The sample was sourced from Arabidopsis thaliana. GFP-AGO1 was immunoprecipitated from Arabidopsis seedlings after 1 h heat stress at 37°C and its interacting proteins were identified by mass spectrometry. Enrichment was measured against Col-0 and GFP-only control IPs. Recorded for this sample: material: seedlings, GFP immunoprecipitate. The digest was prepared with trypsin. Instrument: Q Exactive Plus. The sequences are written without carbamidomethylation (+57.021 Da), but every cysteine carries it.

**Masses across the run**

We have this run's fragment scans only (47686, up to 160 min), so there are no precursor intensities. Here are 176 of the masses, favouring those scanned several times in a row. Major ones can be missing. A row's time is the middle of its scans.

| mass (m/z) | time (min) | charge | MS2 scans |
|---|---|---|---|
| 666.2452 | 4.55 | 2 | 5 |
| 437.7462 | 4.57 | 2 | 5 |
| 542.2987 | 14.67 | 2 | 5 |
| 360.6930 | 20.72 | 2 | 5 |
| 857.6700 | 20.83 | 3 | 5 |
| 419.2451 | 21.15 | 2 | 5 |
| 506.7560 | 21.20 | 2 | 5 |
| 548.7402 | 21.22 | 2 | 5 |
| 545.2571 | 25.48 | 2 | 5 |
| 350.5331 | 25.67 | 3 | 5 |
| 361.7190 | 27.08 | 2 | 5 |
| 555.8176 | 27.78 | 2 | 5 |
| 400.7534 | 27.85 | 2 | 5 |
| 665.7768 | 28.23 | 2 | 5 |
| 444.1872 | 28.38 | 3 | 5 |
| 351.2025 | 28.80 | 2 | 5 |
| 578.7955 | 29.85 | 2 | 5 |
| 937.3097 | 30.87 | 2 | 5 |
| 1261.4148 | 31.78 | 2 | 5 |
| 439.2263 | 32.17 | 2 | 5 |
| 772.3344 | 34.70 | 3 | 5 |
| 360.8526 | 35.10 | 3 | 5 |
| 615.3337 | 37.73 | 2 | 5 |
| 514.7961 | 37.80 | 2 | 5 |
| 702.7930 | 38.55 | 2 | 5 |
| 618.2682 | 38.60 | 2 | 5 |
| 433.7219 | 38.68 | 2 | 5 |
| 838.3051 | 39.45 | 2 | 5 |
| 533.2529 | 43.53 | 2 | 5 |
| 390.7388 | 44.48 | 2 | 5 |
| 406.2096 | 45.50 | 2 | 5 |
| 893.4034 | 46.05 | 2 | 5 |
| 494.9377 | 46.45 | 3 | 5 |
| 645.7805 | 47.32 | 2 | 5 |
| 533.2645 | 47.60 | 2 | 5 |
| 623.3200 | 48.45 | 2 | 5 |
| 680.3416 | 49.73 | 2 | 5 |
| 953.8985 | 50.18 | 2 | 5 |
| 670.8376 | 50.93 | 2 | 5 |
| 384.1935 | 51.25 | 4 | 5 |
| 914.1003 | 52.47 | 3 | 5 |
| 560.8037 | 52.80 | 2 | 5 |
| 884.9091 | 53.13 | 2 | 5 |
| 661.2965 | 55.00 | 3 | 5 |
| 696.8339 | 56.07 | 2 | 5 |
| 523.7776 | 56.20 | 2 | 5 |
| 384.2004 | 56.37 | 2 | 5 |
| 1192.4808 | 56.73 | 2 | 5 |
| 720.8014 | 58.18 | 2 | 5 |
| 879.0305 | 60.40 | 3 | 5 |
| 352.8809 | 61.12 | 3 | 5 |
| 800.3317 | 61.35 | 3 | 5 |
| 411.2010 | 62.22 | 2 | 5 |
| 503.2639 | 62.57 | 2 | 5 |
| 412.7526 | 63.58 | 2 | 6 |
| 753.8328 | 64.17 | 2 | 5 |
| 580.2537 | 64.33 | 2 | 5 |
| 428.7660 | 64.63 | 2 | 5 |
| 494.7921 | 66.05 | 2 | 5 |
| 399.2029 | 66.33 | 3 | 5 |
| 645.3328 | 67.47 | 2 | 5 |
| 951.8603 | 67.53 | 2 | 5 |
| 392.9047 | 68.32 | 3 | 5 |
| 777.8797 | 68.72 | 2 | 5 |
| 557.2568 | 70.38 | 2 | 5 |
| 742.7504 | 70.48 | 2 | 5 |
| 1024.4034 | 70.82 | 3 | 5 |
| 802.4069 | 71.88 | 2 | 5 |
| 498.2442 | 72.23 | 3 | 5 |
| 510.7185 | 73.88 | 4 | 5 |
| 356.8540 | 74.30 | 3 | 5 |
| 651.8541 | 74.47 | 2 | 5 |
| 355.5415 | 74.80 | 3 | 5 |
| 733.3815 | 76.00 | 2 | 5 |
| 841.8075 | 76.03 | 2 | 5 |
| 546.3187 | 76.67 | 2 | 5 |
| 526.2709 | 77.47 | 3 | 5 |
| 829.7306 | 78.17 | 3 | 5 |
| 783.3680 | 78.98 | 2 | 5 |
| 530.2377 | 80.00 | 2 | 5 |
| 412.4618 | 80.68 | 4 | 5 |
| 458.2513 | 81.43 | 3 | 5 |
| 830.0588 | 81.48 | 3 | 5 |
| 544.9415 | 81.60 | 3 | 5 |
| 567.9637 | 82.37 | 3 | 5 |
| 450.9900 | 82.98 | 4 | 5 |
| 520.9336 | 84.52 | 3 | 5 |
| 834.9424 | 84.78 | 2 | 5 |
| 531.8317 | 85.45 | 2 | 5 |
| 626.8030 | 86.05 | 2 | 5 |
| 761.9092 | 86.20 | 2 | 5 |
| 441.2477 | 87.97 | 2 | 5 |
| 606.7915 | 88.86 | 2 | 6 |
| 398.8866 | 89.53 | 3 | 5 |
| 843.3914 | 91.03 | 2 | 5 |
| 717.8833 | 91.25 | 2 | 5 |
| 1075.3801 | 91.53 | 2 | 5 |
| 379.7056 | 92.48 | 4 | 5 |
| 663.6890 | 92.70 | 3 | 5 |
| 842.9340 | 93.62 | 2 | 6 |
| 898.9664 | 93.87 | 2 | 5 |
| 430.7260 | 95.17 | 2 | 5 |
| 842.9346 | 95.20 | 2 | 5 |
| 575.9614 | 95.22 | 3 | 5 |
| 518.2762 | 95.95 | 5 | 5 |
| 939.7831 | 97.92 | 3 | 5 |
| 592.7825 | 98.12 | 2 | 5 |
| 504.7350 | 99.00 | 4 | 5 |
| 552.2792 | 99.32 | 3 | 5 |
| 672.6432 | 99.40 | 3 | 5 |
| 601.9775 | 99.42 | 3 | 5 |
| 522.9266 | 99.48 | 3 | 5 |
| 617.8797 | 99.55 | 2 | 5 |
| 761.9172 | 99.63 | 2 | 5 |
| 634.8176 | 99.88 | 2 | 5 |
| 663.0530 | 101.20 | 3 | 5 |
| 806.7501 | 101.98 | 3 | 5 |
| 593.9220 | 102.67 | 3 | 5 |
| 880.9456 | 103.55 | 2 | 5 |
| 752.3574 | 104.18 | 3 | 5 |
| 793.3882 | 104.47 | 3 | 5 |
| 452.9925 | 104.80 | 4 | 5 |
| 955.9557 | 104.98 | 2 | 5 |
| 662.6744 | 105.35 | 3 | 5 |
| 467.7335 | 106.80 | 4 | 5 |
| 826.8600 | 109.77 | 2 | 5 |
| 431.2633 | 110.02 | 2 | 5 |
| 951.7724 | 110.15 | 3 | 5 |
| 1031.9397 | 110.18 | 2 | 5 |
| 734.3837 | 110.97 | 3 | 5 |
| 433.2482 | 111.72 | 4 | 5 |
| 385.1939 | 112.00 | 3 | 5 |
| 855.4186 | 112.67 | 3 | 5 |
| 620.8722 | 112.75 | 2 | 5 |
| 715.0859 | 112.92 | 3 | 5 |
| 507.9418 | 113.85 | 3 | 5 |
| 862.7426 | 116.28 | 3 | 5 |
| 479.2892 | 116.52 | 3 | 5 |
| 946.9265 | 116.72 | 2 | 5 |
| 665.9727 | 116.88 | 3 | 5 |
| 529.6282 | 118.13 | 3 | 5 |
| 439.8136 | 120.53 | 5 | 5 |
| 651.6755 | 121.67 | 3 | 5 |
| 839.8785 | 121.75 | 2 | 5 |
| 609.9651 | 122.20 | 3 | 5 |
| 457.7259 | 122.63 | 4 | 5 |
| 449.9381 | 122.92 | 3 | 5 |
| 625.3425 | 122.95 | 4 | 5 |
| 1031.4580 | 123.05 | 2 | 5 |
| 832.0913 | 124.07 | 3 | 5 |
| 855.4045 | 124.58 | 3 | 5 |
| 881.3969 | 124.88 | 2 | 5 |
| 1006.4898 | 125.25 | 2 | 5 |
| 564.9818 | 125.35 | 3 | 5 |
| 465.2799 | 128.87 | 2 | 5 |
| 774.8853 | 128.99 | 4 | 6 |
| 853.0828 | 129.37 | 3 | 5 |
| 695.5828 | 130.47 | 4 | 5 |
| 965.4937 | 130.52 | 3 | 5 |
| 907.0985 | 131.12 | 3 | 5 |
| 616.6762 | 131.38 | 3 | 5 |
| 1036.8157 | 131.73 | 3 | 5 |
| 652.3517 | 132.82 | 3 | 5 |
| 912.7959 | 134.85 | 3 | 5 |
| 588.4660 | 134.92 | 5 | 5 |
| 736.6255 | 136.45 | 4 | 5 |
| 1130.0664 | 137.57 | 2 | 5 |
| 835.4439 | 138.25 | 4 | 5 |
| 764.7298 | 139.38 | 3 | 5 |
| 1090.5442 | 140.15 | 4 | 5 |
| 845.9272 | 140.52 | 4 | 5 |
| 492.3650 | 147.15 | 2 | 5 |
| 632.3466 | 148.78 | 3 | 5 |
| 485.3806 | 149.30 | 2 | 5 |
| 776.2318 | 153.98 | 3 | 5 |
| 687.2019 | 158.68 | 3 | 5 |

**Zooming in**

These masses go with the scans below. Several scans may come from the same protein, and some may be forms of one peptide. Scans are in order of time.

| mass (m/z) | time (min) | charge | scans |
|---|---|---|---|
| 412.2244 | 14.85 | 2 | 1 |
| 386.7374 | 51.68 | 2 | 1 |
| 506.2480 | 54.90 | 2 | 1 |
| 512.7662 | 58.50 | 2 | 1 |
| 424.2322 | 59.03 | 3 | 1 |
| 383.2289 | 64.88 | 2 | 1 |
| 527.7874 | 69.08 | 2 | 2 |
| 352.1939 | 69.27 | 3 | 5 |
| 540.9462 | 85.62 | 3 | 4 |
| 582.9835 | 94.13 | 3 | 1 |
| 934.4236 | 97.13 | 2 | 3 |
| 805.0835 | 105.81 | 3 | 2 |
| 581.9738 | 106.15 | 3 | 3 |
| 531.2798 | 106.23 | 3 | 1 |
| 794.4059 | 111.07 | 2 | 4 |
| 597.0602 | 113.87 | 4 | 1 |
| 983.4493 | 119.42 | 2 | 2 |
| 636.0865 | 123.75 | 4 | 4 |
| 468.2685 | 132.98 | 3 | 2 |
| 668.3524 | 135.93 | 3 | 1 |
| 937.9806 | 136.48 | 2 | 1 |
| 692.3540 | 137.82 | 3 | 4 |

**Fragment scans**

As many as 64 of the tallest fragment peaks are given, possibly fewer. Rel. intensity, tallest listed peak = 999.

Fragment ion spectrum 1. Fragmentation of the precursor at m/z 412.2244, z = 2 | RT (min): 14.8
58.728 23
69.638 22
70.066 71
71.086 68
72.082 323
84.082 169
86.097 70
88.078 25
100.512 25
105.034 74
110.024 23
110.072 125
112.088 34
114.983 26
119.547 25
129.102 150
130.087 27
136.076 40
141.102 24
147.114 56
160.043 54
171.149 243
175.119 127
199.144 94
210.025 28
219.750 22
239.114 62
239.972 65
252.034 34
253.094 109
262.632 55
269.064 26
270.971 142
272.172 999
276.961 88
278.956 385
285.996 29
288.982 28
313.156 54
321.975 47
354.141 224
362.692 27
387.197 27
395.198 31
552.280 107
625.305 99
Putative peptide: VVTHDPR
Confidence: 99%
Competing matches: -
Protein: NADPH--cytochrome P450 reductase 1 (ATR1, Q9SB48)
Fragment matches: 70.066 P immonium; 72.082 V immonium; 110.072 H immonium; 112.088 R-17 immonium; 171.149 a2; 175.119 y1; 199.144 b2; 239.114 internal-TH; 253.094 internal-HD; 262.632 y4(2+); 272.172 y2; 313.156 y5(2+); 354.141 internal-THD; 362.692 y6(2+); 387.197 y3; 552.280 b5; 625.305 y5

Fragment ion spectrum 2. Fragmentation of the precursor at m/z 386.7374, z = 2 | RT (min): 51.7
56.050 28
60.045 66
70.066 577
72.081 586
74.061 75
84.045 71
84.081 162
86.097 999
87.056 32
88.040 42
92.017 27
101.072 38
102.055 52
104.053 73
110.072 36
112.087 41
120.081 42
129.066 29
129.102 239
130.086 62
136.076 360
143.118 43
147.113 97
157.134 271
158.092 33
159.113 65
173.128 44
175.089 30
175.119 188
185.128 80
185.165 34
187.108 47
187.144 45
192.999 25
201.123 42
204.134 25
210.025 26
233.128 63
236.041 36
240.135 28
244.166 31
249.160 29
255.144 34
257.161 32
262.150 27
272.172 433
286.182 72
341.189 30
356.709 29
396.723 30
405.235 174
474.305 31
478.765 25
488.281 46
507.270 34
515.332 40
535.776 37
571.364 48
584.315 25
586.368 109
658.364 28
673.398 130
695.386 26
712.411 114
Putative peptide: VSANLIR
Confidence: 90%
Competing matches: -
Protein: Proteasome subunit beta type-6 (PBA1, Q8LD27)
Fragment matches: 60.045 S immonium; 72.081 V immonium; 86.097 L/I immonium; 87.056 N immonium; 112.087 R-17 immonium; 158.092 y1-17; 159.113 a2; 175.119 y1; 187.108 b2; 240.135 b3-18; 515.332 y4; 586.368 y5; 673.398 y6

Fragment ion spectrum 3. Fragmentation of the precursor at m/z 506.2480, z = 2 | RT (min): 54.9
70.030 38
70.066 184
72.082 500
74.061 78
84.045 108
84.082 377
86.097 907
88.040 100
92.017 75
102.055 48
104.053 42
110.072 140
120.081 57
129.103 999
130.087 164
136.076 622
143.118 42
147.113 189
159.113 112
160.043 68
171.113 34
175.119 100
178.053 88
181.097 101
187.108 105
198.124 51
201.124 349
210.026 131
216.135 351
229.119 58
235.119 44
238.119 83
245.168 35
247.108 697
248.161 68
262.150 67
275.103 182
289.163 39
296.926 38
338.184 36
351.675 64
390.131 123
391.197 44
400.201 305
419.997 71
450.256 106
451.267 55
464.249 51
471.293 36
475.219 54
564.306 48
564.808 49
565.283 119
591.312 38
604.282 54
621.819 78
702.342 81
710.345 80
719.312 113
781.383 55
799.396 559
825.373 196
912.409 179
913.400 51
Putative peptide: no confident match

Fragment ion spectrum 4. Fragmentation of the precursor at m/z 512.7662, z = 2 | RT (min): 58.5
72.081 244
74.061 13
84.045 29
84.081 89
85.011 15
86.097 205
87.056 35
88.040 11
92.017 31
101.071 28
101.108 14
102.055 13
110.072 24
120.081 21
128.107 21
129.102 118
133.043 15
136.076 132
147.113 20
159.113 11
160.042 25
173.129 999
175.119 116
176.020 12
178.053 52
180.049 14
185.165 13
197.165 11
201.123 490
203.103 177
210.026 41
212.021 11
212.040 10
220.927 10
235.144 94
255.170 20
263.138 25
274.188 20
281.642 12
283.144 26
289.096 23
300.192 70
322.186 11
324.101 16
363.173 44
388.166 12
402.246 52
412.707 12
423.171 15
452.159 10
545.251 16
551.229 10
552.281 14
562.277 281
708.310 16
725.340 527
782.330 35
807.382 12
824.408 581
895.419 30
Putative peptide: SIVYCQVR
Confidence: 99%
Competing matches: -
Protein: Phragmoplastin DRP1A (DRP1A, P42697) (or a close relative)
Fragment matches: 72.081 V immonium; 84.045 Q-17 immonium; 86.097 L/I immonium; 101.071 Q immonium; 133.043 C(cam) immonium; 136.076 Y immonium; 173.129 a2; 175.119 y1; 201.123 b2; 235.144 internal-VY-28; 263.138 internal-VY; 274.188 y2; 281.642 y4(2+); 289.096 internal-CQ; 300.192 b3; 324.101 internal-YC; 363.173 y5(2+); 388.166 internal-CQV; 402.246 y3; 412.707 y6(2+); 423.171 internal-VYC; 452.159 internal-YCQ; 545.251 y4-17; 551.229 internal-VYCQ; 562.277 y4; 708.310 y5-17; 725.340 y5; 807.382 y6-17; 824.408 y6

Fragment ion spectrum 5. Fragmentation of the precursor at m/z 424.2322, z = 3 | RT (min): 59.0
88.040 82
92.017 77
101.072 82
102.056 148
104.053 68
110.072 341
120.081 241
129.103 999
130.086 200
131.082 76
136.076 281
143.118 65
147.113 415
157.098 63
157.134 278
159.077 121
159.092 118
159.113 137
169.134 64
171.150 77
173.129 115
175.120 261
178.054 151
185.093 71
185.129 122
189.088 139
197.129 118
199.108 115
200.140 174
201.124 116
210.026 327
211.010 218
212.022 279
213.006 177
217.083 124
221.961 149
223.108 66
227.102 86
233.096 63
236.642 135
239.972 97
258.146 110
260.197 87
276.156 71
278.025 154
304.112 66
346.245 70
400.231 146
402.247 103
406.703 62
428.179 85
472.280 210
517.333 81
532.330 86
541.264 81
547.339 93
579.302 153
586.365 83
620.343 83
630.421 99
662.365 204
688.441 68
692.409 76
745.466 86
Putative peptide: LPENSPTWAKK
Confidence: 90%
Competing matches: -
Protein: hypothetical protein (AT9943_LOCUS15222, A0A7G2EZJ7)
Fragment matches: 102.056 E immonium; 129.103 y1-18; 130.086 y1-17; 147.113 y1; 159.092 W immonium; 346.245 y3; 400.231 y7-18(2+); 532.330 y4; 541.264 b5; 579.302 y10(2+)

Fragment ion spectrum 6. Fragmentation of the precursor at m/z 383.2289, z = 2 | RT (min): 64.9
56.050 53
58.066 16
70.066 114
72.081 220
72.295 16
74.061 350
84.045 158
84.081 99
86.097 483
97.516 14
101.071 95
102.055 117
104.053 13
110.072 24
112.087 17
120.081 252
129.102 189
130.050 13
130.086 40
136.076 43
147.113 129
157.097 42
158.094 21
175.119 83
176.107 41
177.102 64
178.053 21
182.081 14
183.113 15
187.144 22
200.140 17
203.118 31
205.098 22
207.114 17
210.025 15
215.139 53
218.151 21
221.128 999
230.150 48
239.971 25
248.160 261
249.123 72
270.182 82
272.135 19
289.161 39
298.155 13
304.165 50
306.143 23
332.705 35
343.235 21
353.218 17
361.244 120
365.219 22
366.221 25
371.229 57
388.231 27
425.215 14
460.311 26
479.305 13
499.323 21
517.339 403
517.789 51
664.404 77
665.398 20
Putative peptide: TFGVLTK
Confidence: 99%
Competing matches: -
Protein: Phragmoplastin DRP1A (DRP1A, P42697) (or a close relative)
Fragment matches: 72.081 V immonium; 74.061 a1; 84.081 K-17 immonium; 86.097 L/I immonium; 120.081 F immonium; 129.102 y1-18; 130.086 y1-17; 147.113 y1; 157.097 internal-GV; 177.102 internal-FG-28; 187.144 internal-LT-28; 205.098 internal-FG; 215.139 internal-LT; 221.128 a2; 230.150 y2-18; 248.160 y2; 249.123 b2; 270.182 internal-GVL; 304.165 internal-FGV; 306.143 b3; 332.705 y6(2+); 343.235 y3-18; 361.244 y3; 371.229 internal-GVLT; 460.311 y4; 499.323 y5-18; 517.339 y5; 664.404 y6

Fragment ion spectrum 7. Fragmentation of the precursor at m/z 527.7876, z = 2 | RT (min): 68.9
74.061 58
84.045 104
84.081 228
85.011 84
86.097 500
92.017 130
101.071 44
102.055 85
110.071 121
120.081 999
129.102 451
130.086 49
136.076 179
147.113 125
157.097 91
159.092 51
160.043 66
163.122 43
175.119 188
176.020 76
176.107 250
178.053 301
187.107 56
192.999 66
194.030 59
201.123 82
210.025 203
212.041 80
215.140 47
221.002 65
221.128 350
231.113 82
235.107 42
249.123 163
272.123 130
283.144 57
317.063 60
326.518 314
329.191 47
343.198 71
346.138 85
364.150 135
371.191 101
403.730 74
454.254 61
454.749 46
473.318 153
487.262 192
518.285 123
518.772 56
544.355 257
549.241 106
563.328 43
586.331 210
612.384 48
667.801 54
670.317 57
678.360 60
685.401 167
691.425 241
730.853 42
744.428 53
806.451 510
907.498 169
Putative peptide: FTDFAAVRK
Confidence: 99%
Competing matches: -
Protein: Phragmoplastin DRP1A (DRP1A, P42697)
Fragment matches: 74.061 T immonium; 84.081 K-17 immonium; 120.081 F immonium; 129.102 y1-18; 130.086 y1-17; 147.113 y1; 221.128 a2; 231.113 b2-18; 249.123 b2; 346.138 b3-18; 364.150 b3; 403.730 y7(2+); 454.254 y8(2+); 473.318 y4; 544.355 y5; 691.425 y6; 806.451 y7; 907.498 y8

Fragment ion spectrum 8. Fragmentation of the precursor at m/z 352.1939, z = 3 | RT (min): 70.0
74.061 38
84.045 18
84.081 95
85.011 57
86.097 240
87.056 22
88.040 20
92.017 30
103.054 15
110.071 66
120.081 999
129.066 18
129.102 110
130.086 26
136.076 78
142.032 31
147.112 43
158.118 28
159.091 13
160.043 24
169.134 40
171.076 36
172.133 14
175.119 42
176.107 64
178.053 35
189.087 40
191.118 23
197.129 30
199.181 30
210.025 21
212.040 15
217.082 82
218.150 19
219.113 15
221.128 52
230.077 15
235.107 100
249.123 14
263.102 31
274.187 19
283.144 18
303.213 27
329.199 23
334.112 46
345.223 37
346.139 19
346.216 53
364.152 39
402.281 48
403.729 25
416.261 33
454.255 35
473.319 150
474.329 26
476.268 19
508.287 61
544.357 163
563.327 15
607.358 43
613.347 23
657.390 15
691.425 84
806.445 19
Same neutral mass as scan 7, at another charge. Recurring here: that scan's b3, y1, y4, y5, y6, y7, y7(2+) and y8(2+).
Putative peptide: FTDFAAVRK
Confidence: 99%
Competing matches: -
Protein: Phragmoplastin DRP1A (DRP1A, P42697)
Fragment matches: 74.061 y1(2+); 84.081 K-17 immonium; 88.040 D immonium; 120.081 F immonium; 129.102 y1-18; 130.086 y1-17; 147.112 y1; 189.087 internal-TD-28; 191.118 internal-FA-28; 217.082 internal-TD; 219.113 internal-FA; 221.128 a2; 235.107 internal-DF-28; 249.123 b2; 263.102 internal-DF; 303.213 y2; 346.139 b3-18; 346.216 y6(2+); 364.152 b3; 402.281 y3; 403.729 y7(2+); 454.255 y8(2+); 473.319 y4; 544.357 y5; 691.425 y6; 806.445 y7

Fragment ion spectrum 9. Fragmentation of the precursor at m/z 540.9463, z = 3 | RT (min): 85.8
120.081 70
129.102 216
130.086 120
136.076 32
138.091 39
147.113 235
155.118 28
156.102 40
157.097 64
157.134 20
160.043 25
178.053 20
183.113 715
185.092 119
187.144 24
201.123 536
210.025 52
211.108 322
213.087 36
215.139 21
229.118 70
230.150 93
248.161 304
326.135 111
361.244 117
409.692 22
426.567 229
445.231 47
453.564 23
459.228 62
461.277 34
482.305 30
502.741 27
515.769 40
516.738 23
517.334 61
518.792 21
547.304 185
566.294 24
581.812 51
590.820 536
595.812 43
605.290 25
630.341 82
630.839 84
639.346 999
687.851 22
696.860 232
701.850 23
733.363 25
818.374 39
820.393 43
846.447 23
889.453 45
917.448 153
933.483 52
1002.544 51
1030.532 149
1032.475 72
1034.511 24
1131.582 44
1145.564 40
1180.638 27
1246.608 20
Compared with scan 6, the neutral mass is about 855.37 Da heavier. Recurring here: that scan's y1, y2, y3 and y5.
Putative peptide: EVDPSGDRTFGVLTK
Confidence: 99%
Competing matches: -
Protein: Phragmoplastin DRP1A (DRP1A, P42697)
Fragment matches: 120.081 F immonium; 129.102 y1-18; 130.086 y1-17; 147.113 y1; 157.097 internal-GV; 185.092 internal-PS; 187.144 internal-LT-28; 201.123 a2; 211.108 b2-18; 213.087 internal-DP; 215.139 internal-LT; 229.118 b2; 230.150 y2-18; 248.161 y2; 326.135 b3-18; 361.244 y3; 426.567 y12(3+); 461.277 y8(2+); 517.334 y5; 518.792 y9(2+); 547.304 y10(2+); 581.812 y11-18(2+); 590.820 y11(2+); 630.341 y12-18(2+); 630.839 y12-17(2+); 639.346 y12(2+); 687.851 y13-18(2+); 696.860 y13(2+); 1180.638 y11

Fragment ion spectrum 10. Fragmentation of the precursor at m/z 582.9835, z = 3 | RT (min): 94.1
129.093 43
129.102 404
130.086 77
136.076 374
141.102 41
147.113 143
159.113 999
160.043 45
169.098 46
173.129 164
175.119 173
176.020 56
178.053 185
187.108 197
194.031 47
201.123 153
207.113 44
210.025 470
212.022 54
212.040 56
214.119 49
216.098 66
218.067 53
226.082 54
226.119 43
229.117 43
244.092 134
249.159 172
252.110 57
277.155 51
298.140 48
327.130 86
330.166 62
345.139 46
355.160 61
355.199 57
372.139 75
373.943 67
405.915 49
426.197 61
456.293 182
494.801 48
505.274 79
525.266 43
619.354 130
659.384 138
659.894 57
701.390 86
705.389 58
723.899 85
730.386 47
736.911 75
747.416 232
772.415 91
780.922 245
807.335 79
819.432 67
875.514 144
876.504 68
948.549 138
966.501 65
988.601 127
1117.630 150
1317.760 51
Putative peptide: SVNETVELKQYPALR
Confidence: 99%
Competing matches: -
Protein: Phragmoplastin DRP1A (DRP1A, P42697)
Fragment matches: 136.076 Y immonium; 159.113 a2; 169.098 b2-18; 173.129 internal-TV-28; 175.119 y1; 187.108 b2; 201.123 internal-TV; 214.119 internal-VN; 216.098 internal-NE-28; 226.082 internal-NE-18; 229.117 internal-VE; 244.092 internal-NE; 327.130 internal-NET-18; 330.166 internal-ETV; 345.139 internal-NET; 456.293 y4; 494.801 y8(2+); 619.354 y5; 659.384 y11(2+); 723.899 y12(2+); 730.386 b13(2+); 747.416 y6; 772.415 y13-17(2+); 780.922 y13(2+); 875.514 y7; 988.601 y8; 1117.630 y9; 1317.760 y11

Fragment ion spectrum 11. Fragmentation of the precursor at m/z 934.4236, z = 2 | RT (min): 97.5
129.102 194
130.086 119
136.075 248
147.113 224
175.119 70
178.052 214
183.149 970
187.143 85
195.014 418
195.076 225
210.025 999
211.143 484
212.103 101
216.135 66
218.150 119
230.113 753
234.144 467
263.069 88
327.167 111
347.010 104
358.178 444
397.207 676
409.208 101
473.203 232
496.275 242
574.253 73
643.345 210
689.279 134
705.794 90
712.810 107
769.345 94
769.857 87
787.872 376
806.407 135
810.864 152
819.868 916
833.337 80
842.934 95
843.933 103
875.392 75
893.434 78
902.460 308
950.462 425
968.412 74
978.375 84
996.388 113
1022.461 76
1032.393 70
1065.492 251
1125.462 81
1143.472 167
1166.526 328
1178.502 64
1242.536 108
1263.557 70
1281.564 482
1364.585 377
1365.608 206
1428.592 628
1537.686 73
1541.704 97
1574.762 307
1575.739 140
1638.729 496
Putative peptide: no confident match

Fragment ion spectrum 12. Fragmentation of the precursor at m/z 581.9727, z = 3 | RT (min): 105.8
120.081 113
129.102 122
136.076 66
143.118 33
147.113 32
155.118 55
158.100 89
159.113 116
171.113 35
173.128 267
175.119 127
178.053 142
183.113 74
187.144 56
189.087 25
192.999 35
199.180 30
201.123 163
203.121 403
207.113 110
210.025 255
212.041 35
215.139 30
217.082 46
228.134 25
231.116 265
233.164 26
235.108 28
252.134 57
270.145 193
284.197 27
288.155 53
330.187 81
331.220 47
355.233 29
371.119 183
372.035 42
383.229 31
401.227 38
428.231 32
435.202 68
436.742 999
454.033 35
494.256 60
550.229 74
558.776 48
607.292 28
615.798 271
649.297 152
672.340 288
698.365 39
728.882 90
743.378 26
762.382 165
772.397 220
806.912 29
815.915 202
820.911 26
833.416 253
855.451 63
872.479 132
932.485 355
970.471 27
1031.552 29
Putative peptide: LSSLLNEDPAIMERR
Confidence: 99%
Competing matches: -
Protein: Phragmoplastin DRP1A (DRP1A, P42697)
Fragment matches: 173.128 a2; 175.119 y1; 183.113 b2-18; 201.123 b2; 228.134 internal-LN; 270.145 b3-18; 288.155 b3; 331.220 y2; 383.229 b4-18; 428.231 y7-17(2+); 436.742 y7(2+); 494.256 y8(2+); 558.776 y9(2+); 615.798 y10(2+); 672.340 y11(2+); 698.365 internal-PAIMER; 728.882 y12(2+); 772.397 y13(2+); 806.912 y14-18(2+); 815.915 y14(2+); 855.451 y7-17; 872.479 y7; 970.471 y8-17

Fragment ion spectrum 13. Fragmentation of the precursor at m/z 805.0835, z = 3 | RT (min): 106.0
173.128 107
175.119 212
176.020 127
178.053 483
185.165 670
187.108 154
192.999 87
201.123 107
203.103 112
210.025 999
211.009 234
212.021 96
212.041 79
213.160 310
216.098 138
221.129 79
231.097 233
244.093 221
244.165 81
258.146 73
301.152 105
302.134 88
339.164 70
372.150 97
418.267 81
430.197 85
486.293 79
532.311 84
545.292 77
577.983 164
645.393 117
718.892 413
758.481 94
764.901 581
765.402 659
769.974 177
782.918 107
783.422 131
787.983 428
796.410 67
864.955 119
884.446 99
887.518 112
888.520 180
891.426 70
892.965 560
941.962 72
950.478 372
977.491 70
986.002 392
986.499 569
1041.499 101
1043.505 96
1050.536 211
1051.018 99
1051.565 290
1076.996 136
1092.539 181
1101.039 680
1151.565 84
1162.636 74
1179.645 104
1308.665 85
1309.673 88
Putative peptide: LVTEADGYQPHLIAPEQGYRR
Confidence: 90%
Competing matches: -
Protein: Phragmoplastin DRP1A (DRP1A, P42697)
Fragment matches: 175.119 y1; 185.165 a2; 213.160 b2; 244.093 internal-ADG; 302.134 internal-TEA; 545.292 y9(2+); 718.892 y12(2+); 782.918 y13(2+); 783.422 y13(2+) isotope; 884.446 y15-17(2+); 892.965 y15(2+); 941.962 y16-17(2+); 950.478 y16(2+); 977.491 y17-17(2+); 986.002 y17(2+); 986.499 y17(2+) isotope; 1041.499 y18-18(2+); 1092.539 y19-17(2+); 1101.039 y19(2+)

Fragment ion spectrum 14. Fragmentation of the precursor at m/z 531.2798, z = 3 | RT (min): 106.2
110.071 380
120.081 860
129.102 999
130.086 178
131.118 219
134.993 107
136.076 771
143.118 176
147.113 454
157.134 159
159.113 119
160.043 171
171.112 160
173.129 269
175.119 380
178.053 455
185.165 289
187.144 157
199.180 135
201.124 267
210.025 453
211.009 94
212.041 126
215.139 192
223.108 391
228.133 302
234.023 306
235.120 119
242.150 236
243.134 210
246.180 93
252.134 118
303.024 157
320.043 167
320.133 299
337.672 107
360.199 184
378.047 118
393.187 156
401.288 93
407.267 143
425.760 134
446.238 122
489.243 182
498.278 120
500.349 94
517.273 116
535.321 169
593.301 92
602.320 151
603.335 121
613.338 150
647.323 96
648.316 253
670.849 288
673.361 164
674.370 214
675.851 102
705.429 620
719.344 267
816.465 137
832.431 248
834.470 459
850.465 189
Putative peptide: LQFDKQLAMDNIR
Confidence: 99%
Competing matches: -
Protein: Phragmoplastin DRP1A (DRP1A, P42697)
Fragment matches: 120.081 F immonium; 175.119 y1; 242.150 b2; 517.273 y4; 593.301 y10-18(2+); 602.320 y10(2+); 648.316 y5; 675.851 y11(2+); 719.344 y6; 832.431 y7

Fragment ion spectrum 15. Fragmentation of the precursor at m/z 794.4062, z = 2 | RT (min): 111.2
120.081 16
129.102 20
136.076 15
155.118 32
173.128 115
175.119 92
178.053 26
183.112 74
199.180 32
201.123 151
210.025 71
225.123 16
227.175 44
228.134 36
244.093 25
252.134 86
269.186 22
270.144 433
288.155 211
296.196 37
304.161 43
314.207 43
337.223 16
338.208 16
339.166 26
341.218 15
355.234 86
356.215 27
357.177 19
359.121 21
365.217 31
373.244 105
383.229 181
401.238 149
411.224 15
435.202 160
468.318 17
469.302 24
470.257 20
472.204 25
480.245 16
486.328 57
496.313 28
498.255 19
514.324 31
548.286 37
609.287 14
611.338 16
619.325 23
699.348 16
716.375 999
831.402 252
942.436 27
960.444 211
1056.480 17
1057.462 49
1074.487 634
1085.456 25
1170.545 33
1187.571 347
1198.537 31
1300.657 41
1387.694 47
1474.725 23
Relative to scan 12, this peptide measures about 156.10 Da lighter. Recurring here: scan 12's b2, b3 and y1. Shifted by that mass: scan 12's y7 to 716.375 (y6 here).
Putative peptide: LSSLLNEDPAIMER
Confidence: 99%
Competing matches: -
Protein: Phragmoplastin DRP1A (DRP1A, P42697)
Fragment matches: 173.128 a2; 175.119 y1; 183.112 b2-18; 199.180 internal-LL-28; 201.123 b2; 227.175 internal-LL; 228.134 internal-LN; 244.093 internal-NE; 270.144 b3-18; 288.155 b3; 296.196 internal-SLL-18; 304.161 y2; 314.207 internal-SLL; 339.166 internal-LNE-18; 341.218 internal-LLN; 357.177 internal-LNE; 359.121 internal-NED; 373.244 a4; 383.229 b4-18; 401.238 b4; 435.202 y3; 470.257 internal-LLNE; 472.204 internal-LNED; 486.328 a5; 496.313 b5-18; 514.324 b5; 548.286 y4; 611.338 b6-17; 619.325 y5; 699.348 y6-17; 716.375 y6; 831.402 y7; 942.436 y8-18; 960.444 y8; 1056.480 y9-18; 1057.462 y9-17; 1074.487 y9; 1170.545 y10-17; 1187.571 y10; 1300.657 y11; 1387.694 y12; 1474.725 y13

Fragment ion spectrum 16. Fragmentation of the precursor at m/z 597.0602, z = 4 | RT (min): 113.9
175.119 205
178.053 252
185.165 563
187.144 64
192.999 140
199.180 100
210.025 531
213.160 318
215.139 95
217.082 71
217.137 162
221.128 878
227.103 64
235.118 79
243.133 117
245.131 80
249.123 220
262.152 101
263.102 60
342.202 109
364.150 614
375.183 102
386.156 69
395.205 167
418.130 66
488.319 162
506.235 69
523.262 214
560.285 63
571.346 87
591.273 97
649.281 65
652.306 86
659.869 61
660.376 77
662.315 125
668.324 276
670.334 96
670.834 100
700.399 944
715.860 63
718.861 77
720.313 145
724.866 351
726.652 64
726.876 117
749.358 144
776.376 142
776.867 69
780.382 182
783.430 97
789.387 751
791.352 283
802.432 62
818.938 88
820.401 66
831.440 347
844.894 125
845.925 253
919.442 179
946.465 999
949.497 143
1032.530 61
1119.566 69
Putative peptide: KLVTEADGYQPHLIAPEQGYR
Confidence: 90%
Competing matches: -
Protein: Phragmoplastin DRP1A (DRP1A, P42697)
Fragment matches: 175.119 y1; 375.183 y6(2+); 395.205 y3; 506.235 y4-17; 523.262 y4; 571.346 b5; 652.306 y5; 670.334 b12(2+); 670.834 b12(2+) isotope; 726.876 b13(2+); 749.358 y6; 818.938 b15(2+); 820.401 y7
Probably mixed in: VLELSESLKAAEEESR (3+), giving 213.160 b2; 262.152 y2; 342.202 b3; 649.281 y5; 720.313 y6; 791.352 y7; 919.442 y8; 1032.530 y9; 1119.566 y10

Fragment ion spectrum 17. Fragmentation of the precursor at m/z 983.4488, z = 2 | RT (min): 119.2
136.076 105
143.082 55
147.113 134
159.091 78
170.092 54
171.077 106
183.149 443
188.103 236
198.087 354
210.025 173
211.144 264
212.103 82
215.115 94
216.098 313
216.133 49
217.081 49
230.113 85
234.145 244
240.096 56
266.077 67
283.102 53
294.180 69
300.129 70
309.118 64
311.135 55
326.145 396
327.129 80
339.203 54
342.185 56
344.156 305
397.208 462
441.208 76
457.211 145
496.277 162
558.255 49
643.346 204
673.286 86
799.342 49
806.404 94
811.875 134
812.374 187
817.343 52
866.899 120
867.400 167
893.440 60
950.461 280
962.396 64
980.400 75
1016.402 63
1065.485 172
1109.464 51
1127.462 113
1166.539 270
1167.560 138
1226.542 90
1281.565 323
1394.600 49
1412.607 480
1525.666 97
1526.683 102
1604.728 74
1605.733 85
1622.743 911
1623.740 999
Putative peptide: unidentified

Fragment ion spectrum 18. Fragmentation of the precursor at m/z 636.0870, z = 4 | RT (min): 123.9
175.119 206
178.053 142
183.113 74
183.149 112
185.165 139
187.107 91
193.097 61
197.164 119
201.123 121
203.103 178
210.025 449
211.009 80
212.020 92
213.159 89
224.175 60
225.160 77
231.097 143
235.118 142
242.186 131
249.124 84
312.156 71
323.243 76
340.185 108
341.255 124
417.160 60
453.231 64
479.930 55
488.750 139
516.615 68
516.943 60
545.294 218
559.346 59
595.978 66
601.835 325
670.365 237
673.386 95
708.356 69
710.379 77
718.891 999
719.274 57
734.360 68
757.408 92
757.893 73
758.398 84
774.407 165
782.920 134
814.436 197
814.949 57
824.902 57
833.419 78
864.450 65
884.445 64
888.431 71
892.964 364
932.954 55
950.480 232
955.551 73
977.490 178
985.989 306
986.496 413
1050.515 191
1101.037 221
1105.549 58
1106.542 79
Compared with scan 13, the neutral mass is about 128.09 Da heavier. The peaks in common include scan 13's y1, y9(2+), y12(2+), y13(2+), y15(2+), y16(2+), y17(2+) and y19(2+). Shifted by that mass: that scan's b2 to 341.255 (b3 here).
Putative peptide: KLVTEADGYQPHLIAPEQGYRR
Confidence: 99%
Competing matches: -
Protein: Phragmoplastin DRP1A (DRP1A, P42697)
Fragment matches: 175.119 y1; 183.113 internal-VT-18; 185.165 internal-LV-28; 201.123 internal-VT; 203.103 internal-TE-28; 213.159 internal-LV; 224.175 b2-18; 225.160 b2-17; 231.097 internal-TE; 235.118 internal-PH; 242.186 b2; 323.243 b3-18; 340.185 y5(2+); 341.255 b3; 417.160 internal-TEAD; 453.231 y7(2+); 488.750 y8(2+); 545.294 y9(2+); 601.835 y10(2+); 670.365 y11(2+); 710.379 y12-17(2+); 718.891 y12(2+); 734.360 y19(3+); 757.408 b7; 774.407 b14-18(2+); 782.920 y13(2+); 814.436 b8; 864.450 y14(2+); 884.445 y15-17(2+); 888.431 y7-17; 892.964 y15(2+); 950.480 y16(2+); 977.490 b9; 985.989 y17(2+); 986.496 y17(2+) isotope; 1050.515 y18(2+); 1101.037 y19(2+); 1105.549 b10

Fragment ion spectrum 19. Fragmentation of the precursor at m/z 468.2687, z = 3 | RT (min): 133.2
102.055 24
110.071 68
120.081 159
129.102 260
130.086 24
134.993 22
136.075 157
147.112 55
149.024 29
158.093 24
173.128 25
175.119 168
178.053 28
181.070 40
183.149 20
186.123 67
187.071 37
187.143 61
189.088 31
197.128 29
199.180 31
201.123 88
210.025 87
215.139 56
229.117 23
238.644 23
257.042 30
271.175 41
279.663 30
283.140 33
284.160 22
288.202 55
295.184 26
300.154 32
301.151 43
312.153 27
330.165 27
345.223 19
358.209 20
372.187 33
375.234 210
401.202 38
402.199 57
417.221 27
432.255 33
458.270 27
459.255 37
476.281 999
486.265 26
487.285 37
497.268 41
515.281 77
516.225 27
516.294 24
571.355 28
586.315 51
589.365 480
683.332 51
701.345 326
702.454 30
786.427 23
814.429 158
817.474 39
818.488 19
Putative peptide: GKDTIADIITSIR
Confidence: 99%
Competing matches: -
Protein: Small ribosomal subunit protein uS8c (rps8, P56801)
Fragment matches: 158.093 y1-17; 173.128 internal-SI-28; 175.119 y1; 186.123 b2; 187.071 internal-AD; 187.143 internal-TI-28; 189.088 internal-TS; 197.128 internal-TI-18; 201.123 internal-SI; 215.139 internal-TI; 229.117 internal-DI; 238.644 y4(2+); 271.175 y2-17; 283.140 b3-18; 288.202 y2; 295.184 y5(2+); 300.154 internal-IAD; 301.151 b3; 312.153 internal-DTI-18; 330.165 internal-DTI; 358.209 y3-17; 375.234 y3; 401.202 internal-DTIA; 402.199 b4; 458.270 y4-18; 459.255 y4-17; 476.281 y4; 487.285 a5; 497.268 b5-18; 515.281 b5; 571.355 y5-18; 586.315 b6; 589.365 y5; 683.332 b7-18; 701.345 b7; 702.454 y6; 814.429 b8; 817.474 y7

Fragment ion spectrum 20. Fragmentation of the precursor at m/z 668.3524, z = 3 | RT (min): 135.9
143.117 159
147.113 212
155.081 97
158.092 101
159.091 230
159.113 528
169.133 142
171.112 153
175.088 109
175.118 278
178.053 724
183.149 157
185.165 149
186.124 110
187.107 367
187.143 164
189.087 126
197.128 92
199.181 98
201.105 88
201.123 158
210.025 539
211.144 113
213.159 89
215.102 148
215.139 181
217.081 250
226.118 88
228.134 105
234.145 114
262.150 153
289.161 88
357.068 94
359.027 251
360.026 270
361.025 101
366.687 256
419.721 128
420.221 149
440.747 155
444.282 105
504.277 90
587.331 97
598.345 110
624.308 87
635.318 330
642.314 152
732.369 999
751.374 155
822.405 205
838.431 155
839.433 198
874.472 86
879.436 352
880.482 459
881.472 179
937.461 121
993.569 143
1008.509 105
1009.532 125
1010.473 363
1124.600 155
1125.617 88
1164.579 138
Putative peptide: KALDLGPQGIMFPMIESR
Confidence: 99%
Competing matches: -
Protein: hypothetical protein (AT9943_LOCUS15222, A0A7G2EZJ7)
Fragment matches: 158.092 y1-17; 175.118 y1; 262.150 y2; 366.687 y6(2+); 440.747 b9(2+); 504.277 y4; 635.318 y5; 732.369 y6; 879.436 y7; 880.482 b9; 993.569 b10; 1010.473 y8; 1124.600 b11

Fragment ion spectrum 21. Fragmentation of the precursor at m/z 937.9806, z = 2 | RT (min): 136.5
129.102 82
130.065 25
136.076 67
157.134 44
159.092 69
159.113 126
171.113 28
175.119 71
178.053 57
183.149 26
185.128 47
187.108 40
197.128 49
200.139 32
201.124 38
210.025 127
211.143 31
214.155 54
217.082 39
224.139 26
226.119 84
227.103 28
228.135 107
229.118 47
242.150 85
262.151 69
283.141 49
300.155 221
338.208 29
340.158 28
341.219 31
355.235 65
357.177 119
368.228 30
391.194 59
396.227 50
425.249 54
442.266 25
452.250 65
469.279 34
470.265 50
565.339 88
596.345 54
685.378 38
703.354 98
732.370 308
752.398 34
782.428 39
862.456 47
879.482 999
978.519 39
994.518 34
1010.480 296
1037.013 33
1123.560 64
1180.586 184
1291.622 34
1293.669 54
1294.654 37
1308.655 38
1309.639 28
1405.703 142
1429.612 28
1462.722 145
Relative to scan 20, the neutral mass is about 128.09 Da lighter. The peaks in common include that scan's y1, y2, y6 and y8. Moved by the same mass: that scan's b9 to 752.398 (b8 here).
Putative peptide: ALDLGPQGIMFPMIESR
Confidence: 99%
Competing matches: -
Protein: hypothetical protein (AT9943_LOCUS15222, A0A7G2EZJ7)
Fragment matches: 157.134 a2; 175.119 y1; 185.128 b2; 262.151 y2; 283.141 internal-GPQ; 300.155 b3; 391.194 y3; 396.227 internal-LGPQ; 442.266 a5; 452.250 b5-18; 470.265 b5; 703.354 y12(2+); 732.370 y6; 752.398 b8; 978.519 b10-18; 1010.480 y8; 1123.560 y9; 1180.586 y10; 1291.622 y11-17; 1308.655 y11; 1405.703 y12; 1462.722 y13
Probably mixed in: QLLNLGELDPPPWLNR (2+), giving 242.150 b2; 355.235 b3; 469.279 b4; 685.378 y5; 782.428 y6; 879.482 y7; 994.518 y8

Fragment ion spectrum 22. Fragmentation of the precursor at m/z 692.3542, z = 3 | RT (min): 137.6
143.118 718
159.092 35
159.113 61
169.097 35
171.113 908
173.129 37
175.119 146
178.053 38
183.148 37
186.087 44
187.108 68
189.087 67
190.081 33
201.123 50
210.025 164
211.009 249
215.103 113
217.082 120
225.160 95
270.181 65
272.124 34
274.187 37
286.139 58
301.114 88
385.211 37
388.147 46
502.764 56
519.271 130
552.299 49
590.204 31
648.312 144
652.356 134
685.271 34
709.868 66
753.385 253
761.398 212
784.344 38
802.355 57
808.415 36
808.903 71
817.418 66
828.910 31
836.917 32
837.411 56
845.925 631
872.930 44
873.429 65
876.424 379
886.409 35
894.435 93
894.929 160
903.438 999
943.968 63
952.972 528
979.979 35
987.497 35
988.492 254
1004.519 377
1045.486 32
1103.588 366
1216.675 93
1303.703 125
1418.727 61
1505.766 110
Putative peptide: VAVDGQSDSIVKDIENMVR
Confidence: 99%
Competing matches: -
Protein: Phragmoplastin DRP1A (DRP1A, P42697)
Fragment matches: 143.118 a2; 171.113 b2; 173.129 internal-SI-28; 175.119 y1; 186.087 internal-GQ; 187.108 internal-VD-28; 201.123 internal-SI; 215.103 internal-VD; 270.181 b3; 272.124 internal-VDG; 274.187 y2; 286.139 internal-AVD; 301.114 internal-DGQ; 385.211 b4; 388.147 internal-DGQS; 502.764 y8(2+); 519.271 y4; 552.299 y9(2+); 648.312 y5; 652.356 y11(2+); 709.868 y12(2+); 753.385 y13(2+); 761.398 y6; 808.415 y14-18(2+); 808.903 y14-17(2+); 817.418 y14(2+); 836.917 y15-18(2+); 837.411 y15-17(2+); 845.925 y15(2+); 876.424 y7; 894.435 y16-18(2+); 894.929 y16-17(2+); 903.438 y16(2+); 943.968 y17-18(2+); 952.972 y17(2+); 979.979 y18-17(2+); 987.497 y8-17; 988.492 y18(2+); 1004.519 y8; 1103.588 y9; 1216.675 y10; 1303.703 y11; 1418.727 y12; 1505.766 y13

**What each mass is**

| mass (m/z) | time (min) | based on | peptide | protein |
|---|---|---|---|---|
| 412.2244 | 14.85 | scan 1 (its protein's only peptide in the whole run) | VVTHDPR | ATR1 (rests on one peptide) |
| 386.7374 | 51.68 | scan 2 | VSANLIR | PBA1 |
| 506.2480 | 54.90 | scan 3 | unassigned | - |
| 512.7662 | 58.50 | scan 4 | SIVYCQVR | DRP1A (or a close relative) |
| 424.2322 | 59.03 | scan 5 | LPENSPTWAKK | hypothetical protein (A0A7G2EZJ7) |
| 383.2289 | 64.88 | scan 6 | TFGVLTK | DRP1A (or a close relative) |
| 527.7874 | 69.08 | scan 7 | FTDFAAVRK | DRP1A |
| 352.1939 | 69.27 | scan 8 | FTDFAAVRK | DRP1A |
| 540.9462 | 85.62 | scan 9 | EVDPSGDRTFGVLTK | DRP1A |
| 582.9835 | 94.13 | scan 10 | SVNETVELKQYPALR | DRP1A |
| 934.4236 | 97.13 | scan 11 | unassigned | - |
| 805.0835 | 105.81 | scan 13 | LVTEADGYQPHLIAPEQGYRR | DRP1A |
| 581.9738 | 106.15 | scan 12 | LSSLLNEDPAIMERR | DRP1A |
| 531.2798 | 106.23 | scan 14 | LQFDKQLAMDNIR | DRP1A |
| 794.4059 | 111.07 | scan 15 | LSSLLNEDPAIMER | DRP1A |
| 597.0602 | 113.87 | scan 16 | KLVTEADGYQPHLIAPEQGYR | DRP1A |
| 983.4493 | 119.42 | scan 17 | unassigned | - |
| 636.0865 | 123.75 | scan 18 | KLVTEADGYQPHLIAPEQGYRR | DRP1A |
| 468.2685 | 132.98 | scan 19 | GKDTIADIITSIR | rps8 |
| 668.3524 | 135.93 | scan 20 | KALDLGPQGIMFPMIESR | hypothetical protein (A0A7G2EZJ7) |
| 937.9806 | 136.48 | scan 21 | ALDLGPQGIMFPMIESR | hypothetical protein (A0A7G2EZJ7) |
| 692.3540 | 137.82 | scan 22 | VAVDGQSDSIVKDIENMVR | DRP1A |

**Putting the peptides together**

- Scans 4, 6, 7, 8, 9, 10, 12, 13, 14, 15, 16, 18 and 22: 12 peptides of Phragmoplastin DRP1A (DRP1A, P42697). These scans cover residues 97-105, 149-167, 198-212, 375-409, 440-454, 543-550 and 572-586 of its 610 residues. 2 of the peptides could also come from a close relative.
- Scans 5, 20 and 21: 3 peptides of hypothetical protein (AT9943_LOCUS15222, A0A7G2EZJ7). These scans cover residues 146-173 of its 358 residues.